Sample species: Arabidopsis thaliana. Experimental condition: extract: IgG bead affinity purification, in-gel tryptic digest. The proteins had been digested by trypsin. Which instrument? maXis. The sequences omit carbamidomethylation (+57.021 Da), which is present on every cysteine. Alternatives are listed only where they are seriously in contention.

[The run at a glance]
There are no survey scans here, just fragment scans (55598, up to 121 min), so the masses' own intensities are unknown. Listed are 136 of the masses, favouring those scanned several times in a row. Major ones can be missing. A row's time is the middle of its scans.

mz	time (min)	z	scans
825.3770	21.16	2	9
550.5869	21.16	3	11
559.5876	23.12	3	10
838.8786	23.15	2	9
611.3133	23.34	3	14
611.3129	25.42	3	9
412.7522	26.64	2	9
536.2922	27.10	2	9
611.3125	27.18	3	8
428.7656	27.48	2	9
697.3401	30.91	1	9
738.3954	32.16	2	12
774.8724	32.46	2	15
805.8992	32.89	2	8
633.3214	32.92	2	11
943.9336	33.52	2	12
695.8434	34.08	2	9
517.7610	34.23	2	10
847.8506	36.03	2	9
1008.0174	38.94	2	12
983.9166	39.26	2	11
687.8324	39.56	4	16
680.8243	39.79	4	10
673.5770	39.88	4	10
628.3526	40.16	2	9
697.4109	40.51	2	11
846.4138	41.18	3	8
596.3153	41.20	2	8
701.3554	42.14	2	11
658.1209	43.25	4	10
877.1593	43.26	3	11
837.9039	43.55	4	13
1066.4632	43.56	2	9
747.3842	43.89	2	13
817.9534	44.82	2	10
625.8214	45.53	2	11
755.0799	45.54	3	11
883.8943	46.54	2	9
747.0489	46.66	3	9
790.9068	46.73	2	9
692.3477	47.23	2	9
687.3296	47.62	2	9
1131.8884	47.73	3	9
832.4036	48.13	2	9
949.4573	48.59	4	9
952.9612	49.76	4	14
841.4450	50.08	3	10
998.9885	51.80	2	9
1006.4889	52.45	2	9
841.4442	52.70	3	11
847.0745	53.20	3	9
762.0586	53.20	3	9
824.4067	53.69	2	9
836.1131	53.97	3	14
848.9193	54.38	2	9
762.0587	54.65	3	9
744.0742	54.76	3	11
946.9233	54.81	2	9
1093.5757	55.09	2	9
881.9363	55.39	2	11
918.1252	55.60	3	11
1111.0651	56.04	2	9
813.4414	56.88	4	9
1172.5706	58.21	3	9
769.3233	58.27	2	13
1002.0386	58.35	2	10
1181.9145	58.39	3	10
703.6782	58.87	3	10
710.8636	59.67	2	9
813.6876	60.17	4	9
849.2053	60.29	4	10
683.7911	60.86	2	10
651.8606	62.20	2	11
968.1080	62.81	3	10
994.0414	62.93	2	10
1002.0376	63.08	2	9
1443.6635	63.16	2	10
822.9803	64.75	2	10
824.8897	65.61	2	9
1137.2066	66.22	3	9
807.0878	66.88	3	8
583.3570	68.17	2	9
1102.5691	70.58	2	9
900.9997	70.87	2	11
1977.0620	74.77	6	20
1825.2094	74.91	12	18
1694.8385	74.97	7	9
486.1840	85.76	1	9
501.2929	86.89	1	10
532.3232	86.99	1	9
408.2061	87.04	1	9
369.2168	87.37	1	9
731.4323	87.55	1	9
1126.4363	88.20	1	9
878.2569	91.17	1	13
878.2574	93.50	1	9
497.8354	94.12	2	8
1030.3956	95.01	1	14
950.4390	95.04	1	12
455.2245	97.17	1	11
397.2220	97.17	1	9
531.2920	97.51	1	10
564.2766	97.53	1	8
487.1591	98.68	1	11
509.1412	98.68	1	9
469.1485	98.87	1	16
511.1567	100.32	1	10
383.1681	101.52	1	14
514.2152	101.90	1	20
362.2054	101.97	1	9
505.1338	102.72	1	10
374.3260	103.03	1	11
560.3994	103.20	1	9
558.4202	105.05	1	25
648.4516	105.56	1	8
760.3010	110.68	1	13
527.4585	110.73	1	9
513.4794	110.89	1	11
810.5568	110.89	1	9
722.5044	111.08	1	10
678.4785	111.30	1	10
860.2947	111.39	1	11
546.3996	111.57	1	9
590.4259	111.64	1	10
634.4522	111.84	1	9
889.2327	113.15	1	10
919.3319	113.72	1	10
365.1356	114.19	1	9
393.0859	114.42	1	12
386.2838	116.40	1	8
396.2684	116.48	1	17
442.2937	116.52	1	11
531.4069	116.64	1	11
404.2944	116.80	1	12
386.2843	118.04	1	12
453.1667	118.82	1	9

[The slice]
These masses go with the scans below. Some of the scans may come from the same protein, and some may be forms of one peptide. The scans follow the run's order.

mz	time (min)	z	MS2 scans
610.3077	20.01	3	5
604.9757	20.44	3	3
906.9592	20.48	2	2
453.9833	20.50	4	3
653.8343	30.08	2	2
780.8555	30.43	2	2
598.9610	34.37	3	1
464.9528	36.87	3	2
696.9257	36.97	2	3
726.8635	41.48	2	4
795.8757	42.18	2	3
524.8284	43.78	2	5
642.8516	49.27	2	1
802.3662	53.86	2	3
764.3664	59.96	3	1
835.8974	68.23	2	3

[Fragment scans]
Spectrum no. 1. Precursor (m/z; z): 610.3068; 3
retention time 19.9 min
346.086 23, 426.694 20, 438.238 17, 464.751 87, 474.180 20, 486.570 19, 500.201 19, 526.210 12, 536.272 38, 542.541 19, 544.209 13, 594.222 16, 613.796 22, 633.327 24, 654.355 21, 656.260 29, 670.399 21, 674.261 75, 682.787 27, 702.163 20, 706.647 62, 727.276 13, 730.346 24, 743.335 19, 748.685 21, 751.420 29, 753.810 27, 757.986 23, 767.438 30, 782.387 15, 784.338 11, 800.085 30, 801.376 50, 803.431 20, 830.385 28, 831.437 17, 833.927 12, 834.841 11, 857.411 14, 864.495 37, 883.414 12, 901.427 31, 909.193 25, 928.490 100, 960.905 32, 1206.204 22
First choice: VKDDDEKAPLSM(+15.99)THVK
Estimated probability: 0.90
Fragment matches:
831.437	y7+
928.490	y8+
464.751	y8++
801.376	y14++
830.385	b7+
901.427	b8+
654.355	y6-CH4SO+
767.438	y7-CH4SO+
864.495	y8-CH4SO+
883.414	b8-H2O+
346.086	internal DDD
474.180	internal KDDD

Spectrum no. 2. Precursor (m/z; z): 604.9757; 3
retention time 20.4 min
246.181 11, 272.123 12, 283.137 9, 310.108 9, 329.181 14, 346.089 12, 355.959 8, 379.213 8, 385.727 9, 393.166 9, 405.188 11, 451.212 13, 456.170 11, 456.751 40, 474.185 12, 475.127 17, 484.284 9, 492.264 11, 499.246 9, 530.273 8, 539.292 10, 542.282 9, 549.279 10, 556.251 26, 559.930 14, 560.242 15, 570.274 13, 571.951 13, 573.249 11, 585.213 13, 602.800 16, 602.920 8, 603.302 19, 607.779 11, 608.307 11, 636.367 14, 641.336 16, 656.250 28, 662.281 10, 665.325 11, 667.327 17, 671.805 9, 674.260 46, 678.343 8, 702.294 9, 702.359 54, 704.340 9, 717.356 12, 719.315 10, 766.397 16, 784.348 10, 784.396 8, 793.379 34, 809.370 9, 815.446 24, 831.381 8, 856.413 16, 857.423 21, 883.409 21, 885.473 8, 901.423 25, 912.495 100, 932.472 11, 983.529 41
Against scan 1, this peptide measures about 15.99 Da lighter. Shared peaks include scan 1's b8+. Shifted by that mass, divided by the ion's charge: scan 1's y7+ to 815.446, y8+ to 912.495, y8++ to 456.751, y14++ to 793.379.
First choice: VKDDDEKAPLSMTHVK
Estimated probability: 0.99
Fragment matches:
246.181	y2+
484.284	y4+
702.359	y6+
815.446	y7+
912.495	y8+
456.751	y8++
983.529	y9+
492.264	y9++
678.343	y12++
793.379	y14++
857.423	y15++
571.951	y15+++
573.249	b5+
702.294	b6+
901.423	b8+
451.212	b8++
665.325	b12++
883.409	b8-H2O+
329.181	internal EKA
346.089	internal DDD
474.185	internal KDDD
475.127	internal DDDE

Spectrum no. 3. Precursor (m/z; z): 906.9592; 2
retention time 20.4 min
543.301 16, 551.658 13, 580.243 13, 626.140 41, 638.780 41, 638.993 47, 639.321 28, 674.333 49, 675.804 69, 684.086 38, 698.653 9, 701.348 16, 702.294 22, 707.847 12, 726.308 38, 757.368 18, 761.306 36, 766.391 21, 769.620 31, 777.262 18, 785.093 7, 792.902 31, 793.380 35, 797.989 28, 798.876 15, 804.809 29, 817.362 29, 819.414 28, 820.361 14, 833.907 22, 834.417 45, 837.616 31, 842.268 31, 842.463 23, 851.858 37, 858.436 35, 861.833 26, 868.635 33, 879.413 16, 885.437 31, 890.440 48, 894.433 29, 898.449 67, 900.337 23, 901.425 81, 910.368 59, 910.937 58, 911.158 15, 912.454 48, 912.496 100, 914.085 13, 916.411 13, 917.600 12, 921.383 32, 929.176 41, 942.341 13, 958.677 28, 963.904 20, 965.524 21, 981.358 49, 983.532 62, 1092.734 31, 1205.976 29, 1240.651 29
Same neutral mass as scan 2, in a different charge state and at about the same time. The peaks in common include scan 2's b6+, b8+, y8+, y9+ and y14++.
First choice: VKDDDEKAPLSMTHVK
Estimated probability: 0.90
Fragment matches:
912.496	y8+
983.532	y9+
793.380	y14++
702.294	b6+
901.425	b8+
833.907	b15++
965.524	y9-H2O+
898.449	p-NH3++

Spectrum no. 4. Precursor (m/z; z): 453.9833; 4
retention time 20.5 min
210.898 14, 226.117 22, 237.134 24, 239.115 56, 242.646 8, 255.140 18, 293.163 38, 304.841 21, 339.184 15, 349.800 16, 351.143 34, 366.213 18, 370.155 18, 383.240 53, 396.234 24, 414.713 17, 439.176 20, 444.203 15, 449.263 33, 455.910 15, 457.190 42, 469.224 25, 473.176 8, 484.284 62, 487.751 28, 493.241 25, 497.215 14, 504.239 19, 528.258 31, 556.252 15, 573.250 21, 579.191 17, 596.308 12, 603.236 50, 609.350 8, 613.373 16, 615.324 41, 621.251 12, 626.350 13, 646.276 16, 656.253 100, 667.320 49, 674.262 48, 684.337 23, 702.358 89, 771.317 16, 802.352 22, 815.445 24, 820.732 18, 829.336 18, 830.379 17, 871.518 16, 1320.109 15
The same neutral mass as scan 2, in a different charge state and at about the same time. Shared peaks include scan 2's b5+, y4+, y6+ and y7+.
First choice: VKDDDEKAPLSMTHVK
Estimated probability: 0.99
Fragment matches:
383.240	y3+
484.284	y4+
242.646	y4++
615.324	y5+
702.358	y6+
815.445	y7+
304.841	y8+++
573.250	b5+
830.379	b7+
366.213	y3-NH3+
684.337	y6-H2O+
370.155	internal MTH
469.224	internal MTHV
667.320	internal PLSMTH

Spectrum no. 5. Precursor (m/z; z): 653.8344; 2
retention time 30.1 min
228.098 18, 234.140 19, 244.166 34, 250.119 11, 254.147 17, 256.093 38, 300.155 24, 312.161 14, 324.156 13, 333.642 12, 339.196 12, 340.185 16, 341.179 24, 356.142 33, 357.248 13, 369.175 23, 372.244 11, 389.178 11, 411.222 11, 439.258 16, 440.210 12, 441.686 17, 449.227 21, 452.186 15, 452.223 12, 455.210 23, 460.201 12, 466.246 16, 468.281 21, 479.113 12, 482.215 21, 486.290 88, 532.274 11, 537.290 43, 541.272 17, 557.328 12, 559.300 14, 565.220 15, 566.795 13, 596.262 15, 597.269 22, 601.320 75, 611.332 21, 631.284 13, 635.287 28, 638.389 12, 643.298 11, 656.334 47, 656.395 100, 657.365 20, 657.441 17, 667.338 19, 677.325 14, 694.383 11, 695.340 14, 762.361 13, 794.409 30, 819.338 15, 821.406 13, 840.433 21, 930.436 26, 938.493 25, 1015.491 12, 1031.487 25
First choice: unknown

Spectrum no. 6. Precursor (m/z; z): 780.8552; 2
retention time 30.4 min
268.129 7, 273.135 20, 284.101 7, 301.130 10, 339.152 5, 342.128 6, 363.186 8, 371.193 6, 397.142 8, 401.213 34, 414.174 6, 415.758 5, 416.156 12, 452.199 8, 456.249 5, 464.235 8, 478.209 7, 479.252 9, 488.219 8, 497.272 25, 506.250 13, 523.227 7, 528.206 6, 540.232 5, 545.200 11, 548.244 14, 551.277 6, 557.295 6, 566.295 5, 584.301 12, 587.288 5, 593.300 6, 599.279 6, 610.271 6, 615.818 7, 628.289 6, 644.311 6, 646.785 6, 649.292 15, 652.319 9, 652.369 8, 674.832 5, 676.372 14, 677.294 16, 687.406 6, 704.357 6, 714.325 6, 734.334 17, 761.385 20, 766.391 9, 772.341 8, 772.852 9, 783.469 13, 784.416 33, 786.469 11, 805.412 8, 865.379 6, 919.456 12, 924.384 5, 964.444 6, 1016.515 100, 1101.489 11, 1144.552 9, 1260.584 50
First choice: NWDEPNEFKPER
Estimated probability: 0.99
Fragment matches:
401.213	y3+
676.372	y5+
805.412	y6+
919.456	y7+
1016.515	y8+
1260.584	y10+
301.130	b2+
416.156	b3+
545.200	b4+
284.101	b2-NH3+
273.135	a2+
772.341	p-NH3++
342.128	internal DEP
528.206	internal WDEP

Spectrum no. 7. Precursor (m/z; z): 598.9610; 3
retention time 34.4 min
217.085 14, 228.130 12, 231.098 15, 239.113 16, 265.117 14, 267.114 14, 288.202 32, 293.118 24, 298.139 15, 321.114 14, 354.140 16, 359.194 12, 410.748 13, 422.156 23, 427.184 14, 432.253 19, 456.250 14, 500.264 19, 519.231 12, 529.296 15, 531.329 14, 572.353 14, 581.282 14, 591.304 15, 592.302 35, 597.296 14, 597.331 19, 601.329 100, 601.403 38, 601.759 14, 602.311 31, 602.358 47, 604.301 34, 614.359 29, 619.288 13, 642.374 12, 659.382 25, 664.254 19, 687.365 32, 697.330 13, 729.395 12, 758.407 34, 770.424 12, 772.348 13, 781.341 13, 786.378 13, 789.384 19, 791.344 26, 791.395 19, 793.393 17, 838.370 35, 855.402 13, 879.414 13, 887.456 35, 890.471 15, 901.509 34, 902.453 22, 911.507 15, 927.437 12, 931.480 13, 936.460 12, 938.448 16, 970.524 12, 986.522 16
First choice: THDITFAN(+0.98)HDLPEVGK
Estimated probability: 0.50
Competing matches: THDITFANHDLPEVGK with an M+1 precursor (prob. 0.15)
Fragment matches, assuming the first:
529.296	y5+
642.374	y6+
239.113	b2+
354.140	b3+
786.378	b7+
697.330	b6-H2O+

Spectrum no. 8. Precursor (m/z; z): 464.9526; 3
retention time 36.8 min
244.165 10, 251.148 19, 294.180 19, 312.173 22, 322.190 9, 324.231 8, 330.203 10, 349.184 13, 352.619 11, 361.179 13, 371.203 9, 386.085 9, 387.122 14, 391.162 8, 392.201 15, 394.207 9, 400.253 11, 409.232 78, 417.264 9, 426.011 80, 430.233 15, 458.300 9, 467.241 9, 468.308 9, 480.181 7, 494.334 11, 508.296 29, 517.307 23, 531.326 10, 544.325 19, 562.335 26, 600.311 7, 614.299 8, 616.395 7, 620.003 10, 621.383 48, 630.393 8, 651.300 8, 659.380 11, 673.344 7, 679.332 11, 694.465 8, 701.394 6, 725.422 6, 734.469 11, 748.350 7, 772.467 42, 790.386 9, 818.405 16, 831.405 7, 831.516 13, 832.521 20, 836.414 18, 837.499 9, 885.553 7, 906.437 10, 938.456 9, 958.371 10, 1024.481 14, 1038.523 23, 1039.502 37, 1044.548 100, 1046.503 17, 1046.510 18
First choice: LHPTLPLLVPHR
Estimated probability: 0.99
Fragment matches:
312.173	y2+
409.232	y3+
508.296	y4+
621.383	y5+
734.469	y6+
831.516	y7+
251.148	b2+
562.335	b5+
659.380	b6+
330.203	b6++
772.467	b7+
885.553	b8+
392.201	y3-NH3+
544.325	b5-H2O+

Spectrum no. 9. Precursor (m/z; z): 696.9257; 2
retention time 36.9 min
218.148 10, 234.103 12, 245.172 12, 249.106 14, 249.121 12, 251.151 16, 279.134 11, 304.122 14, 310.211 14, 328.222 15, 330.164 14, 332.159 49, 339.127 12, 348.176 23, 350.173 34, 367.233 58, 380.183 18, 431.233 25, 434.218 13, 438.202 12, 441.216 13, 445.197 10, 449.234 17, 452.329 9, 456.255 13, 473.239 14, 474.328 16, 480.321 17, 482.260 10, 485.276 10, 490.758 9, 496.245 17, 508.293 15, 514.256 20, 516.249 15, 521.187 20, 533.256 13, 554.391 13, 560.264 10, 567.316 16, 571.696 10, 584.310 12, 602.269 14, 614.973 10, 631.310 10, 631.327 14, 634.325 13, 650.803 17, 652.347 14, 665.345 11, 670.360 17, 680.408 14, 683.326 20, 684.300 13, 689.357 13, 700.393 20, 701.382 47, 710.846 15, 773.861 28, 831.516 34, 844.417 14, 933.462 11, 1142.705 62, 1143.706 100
The same neutral mass as scan 8, at another charge and at about the same time. Shared peaks include scan 8's b2+, y4+ and y7+.
First choice: LHPTLPLLVPHR
Estimated probability: 0.90
Fragment matches:
508.293	y4+
831.516	y7+
1142.705	y10+
251.151	b2+
431.233	b4-H2O+

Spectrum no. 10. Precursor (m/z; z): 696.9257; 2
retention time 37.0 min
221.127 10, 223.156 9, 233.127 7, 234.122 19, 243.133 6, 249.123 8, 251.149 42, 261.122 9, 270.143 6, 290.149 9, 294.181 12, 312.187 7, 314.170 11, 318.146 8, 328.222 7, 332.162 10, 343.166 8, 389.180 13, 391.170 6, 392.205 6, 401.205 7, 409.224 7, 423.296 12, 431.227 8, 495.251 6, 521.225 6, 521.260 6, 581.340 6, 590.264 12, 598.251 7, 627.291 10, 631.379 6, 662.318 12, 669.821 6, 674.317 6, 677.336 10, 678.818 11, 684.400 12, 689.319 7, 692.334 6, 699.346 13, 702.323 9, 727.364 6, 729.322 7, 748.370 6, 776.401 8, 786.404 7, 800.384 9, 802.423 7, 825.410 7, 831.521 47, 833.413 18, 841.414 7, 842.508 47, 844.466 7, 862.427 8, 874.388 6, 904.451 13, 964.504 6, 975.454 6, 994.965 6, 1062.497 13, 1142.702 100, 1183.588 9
Same precursor as scan 9 and at about the same time. Recurring here: that scan's b2+, y7+ and y10+.
First choice: LHPTLPLLVPHR
Estimated probability: 0.90
Fragment matches:
409.224	y3+
831.521	y7+
1142.702	y10+
251.149	b2+
392.205	y3-NH3+
631.379	y11-H2O++
223.156	a2+
423.296	internal PLLV

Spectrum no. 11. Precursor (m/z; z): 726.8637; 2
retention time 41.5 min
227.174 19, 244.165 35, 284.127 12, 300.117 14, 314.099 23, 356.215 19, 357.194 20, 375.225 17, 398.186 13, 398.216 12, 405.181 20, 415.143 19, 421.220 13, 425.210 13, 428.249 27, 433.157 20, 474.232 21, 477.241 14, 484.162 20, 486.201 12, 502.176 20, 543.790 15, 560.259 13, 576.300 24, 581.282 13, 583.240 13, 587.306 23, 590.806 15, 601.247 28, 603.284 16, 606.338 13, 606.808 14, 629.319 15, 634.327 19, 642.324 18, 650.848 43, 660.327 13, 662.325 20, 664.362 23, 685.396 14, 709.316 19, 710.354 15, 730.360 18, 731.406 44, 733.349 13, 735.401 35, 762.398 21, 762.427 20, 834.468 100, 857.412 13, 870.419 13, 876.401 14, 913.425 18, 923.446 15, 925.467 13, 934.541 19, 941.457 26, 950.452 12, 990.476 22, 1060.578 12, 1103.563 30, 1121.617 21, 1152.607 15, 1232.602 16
First choice: N(+0.98)SETSVVAGYTVPK
Estimated probability: 0.90
Fragment matches:
244.165	y2+
664.362	y6+
735.401	y7+
834.468	y8+
1121.617	y11+
433.157	b4+
314.099	b3-H2O+
415.143	b4-H2O+
502.176	b5-H2O+
601.247	b6-H2O+

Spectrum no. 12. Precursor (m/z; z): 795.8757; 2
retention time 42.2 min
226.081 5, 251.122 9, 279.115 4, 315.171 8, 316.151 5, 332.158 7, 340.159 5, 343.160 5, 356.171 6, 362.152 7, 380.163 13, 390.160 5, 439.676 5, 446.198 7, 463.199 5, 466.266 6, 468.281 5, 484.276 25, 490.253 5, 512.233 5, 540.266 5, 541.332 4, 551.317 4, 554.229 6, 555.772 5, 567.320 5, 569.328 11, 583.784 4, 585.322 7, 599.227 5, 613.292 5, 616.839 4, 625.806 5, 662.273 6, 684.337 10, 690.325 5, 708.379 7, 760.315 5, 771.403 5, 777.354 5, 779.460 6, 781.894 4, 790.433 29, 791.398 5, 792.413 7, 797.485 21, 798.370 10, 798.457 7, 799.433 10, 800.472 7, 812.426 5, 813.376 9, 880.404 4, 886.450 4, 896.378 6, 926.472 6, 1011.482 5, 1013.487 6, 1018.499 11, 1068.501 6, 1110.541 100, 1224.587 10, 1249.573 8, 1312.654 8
First choice: MFTTPSLEASYSTR
Estimated probability: 0.99
Fragment matches:
613.292	y5+
684.337	y6+
813.376	y7+
926.472	y8+
1013.487	y9+
1110.541	y10+
555.772	y10++
1312.654	y12+
279.115	b2+
380.163	b3+
362.152	b3-H2O+
463.199	b4-H2O+
251.122	a2+

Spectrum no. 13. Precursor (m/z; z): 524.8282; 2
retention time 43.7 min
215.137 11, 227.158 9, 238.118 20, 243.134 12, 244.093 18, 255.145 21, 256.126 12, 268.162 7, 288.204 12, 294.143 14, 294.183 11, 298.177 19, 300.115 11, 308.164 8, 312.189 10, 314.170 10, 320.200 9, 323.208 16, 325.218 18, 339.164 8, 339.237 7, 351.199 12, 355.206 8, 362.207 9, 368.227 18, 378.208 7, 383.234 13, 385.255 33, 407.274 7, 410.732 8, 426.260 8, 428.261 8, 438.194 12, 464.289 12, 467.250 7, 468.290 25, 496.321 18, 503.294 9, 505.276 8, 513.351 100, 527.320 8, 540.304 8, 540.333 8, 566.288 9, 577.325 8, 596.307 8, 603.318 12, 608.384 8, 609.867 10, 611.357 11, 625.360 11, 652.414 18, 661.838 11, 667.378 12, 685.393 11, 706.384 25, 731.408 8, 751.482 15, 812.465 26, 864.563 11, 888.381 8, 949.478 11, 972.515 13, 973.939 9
First choice: SPLVAIPVPR
Estimated probability: 0.90
Fragment matches:
652.414	y6+
751.482	y7+
864.563	y8+
298.177	b3+
255.145	y2-NH3+

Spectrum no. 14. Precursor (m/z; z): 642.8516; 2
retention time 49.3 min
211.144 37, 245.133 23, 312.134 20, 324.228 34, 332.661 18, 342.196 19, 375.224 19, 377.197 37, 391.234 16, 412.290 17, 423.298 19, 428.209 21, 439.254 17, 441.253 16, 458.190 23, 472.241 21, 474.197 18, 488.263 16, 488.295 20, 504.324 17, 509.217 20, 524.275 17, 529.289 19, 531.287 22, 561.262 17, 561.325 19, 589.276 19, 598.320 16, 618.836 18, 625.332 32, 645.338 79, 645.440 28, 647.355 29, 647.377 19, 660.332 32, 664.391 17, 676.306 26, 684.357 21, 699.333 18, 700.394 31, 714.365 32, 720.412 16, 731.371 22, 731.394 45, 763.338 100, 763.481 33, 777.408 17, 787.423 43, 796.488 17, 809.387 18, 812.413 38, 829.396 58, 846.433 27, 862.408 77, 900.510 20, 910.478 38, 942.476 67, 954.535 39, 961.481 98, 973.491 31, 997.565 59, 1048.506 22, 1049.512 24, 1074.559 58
First choice: (+26.02)-LAIVVSSPDMAR
Estimated probability: 0.85
Fragment matches:
377.197	y3+
589.276	y5+
676.306	y6+
763.338	y7+
862.408	y8+
961.481	y9+
1074.559	y10+
211.144	b2+
324.228	b3+
423.298	b4+
472.241	y9-H2O++

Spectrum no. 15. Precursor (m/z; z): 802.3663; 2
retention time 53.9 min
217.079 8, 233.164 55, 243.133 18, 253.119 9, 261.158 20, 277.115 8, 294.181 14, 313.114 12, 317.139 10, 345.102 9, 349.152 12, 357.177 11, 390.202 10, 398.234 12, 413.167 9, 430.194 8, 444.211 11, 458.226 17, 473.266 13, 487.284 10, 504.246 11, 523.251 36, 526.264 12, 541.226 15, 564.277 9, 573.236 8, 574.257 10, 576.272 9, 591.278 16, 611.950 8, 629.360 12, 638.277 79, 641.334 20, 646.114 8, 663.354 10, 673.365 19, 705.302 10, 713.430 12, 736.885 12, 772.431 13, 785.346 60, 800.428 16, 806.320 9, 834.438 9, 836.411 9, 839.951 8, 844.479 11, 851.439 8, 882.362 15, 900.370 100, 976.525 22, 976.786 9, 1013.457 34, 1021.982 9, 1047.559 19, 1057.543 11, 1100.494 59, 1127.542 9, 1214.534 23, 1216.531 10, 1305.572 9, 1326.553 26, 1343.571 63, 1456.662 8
First choice: FLENSLDFN(+0.98)GGDFK
Estimated probability: 0.99
Fragment matches:
294.181	y2+
523.251	y5+
638.277	y6+
785.346	y7+
900.370	y8+
1013.457	y9+
1100.494	y10+
1214.534	y11+
1343.571	y12+
1456.662	y13+
261.158	b2+
390.202	b3+
504.246	b4+
591.278	b5+
882.362	y8-H2O+
1326.553	y12-NH3+
574.257	b5-NH3+
233.164	a2+
243.133	internal LE
345.102	internal N(+0.98)GGD
357.177	internal LEN
430.194	internal NSLD
444.211	internal LENS

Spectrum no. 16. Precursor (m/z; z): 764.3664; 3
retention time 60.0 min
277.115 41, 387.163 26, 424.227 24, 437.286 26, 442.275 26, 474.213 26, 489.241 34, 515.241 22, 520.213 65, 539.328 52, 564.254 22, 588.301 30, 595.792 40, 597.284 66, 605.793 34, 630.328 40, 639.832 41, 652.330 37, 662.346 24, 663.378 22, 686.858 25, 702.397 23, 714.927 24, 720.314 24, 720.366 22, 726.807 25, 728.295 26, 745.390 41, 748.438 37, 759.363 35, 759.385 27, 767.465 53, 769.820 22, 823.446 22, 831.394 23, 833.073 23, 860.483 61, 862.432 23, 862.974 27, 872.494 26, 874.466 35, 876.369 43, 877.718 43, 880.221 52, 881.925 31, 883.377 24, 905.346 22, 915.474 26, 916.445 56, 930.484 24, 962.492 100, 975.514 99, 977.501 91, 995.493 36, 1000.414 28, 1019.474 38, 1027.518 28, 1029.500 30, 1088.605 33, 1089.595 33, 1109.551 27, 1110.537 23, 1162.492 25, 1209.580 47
First choice: (+26.02)-INTYGGEDILWSPYGTHWR
Estimated probability: 0.35
Fragment matches:
916.445	y7+
1019.474	y17++
876.369	b8+

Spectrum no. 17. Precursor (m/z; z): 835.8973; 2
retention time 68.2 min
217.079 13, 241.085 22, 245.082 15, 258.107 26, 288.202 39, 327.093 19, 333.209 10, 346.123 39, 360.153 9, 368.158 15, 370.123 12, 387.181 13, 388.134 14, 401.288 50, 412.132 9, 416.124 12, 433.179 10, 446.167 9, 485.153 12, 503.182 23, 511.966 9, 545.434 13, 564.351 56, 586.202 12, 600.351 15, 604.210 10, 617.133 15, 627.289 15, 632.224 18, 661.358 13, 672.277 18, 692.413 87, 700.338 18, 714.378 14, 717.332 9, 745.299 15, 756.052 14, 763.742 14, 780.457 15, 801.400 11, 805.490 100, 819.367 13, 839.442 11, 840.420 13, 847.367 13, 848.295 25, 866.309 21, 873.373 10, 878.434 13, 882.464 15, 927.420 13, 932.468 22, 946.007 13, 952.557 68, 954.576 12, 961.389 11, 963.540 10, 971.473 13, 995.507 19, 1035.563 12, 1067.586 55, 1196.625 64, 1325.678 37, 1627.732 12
First choice: SEEEEDFLQYLLR
Estimated probability: 0.99
Fragment matches:
288.202	y2+
401.288	y3+
564.351	y4+
692.413	y5+
805.490	y6+
952.557	y7+
1067.586	y8+
1196.625	y9+
1325.678	y10+
217.079	b2+
346.123	b3+
604.210	b5+
866.309	b7+
586.202	b5-H2O+
848.295	b7-H2O+
961.389	b8-H2O+
370.123	internal EEE-H2O
388.134	internal EEE

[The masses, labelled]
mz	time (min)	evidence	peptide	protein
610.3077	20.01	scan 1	VKDDDEKAPLSM(+15.99)THVK	CYP706A2
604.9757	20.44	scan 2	VKDDDEKAPLSMTHVK	CYP706A2
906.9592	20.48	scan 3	VKDDDEKAPLSMTHVK	CYP706A2
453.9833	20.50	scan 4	VKDDDEKAPLSMTHVK	CYP706A2
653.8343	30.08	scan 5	unlabelled	-
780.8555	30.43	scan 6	NWDEPNEFKPER	CYP706A2
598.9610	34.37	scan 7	THDITFAN(+0.98)HDLPEVGK (uncertain)	CYP706A2, if the peptide is right
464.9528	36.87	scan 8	LHPTLPLLVPHR	CYP706A2
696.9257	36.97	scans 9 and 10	LHPTLPLLVPHR	CYP706A2
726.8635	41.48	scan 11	N(+0.98)SETSVVAGYTVPK	CYP706A2
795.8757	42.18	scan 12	MFTTPSLEASYSTR	CYP706A2
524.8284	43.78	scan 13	SPLVAIPVPR	CYP706A2
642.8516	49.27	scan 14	(+26.02)-LAIVVSSPDMAR	CYP706A2
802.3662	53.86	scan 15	FLENSLDFN(+0.98)GGDFK	CYP706A2
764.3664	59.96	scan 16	(+26.02)-INTYGGEDILWSPYGTHWR (only a guess)	CYP706A2, if the peptide is right
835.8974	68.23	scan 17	SEEEEDFLQYLLR	CYP706A2

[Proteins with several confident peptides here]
- Scans 1, 2, 3, 4, 6, 8, 9, 10, 11, 12, 13, 14, 15 and 17: 9 peptides of Cytochrome P450 - like protein (CYP706A2, O49652). These scans cover residues 97-108, 157-170, 287-315, 385-410, 427-452 and 508-517 of its 526 residues. Scans 7 and 16 may belong here too.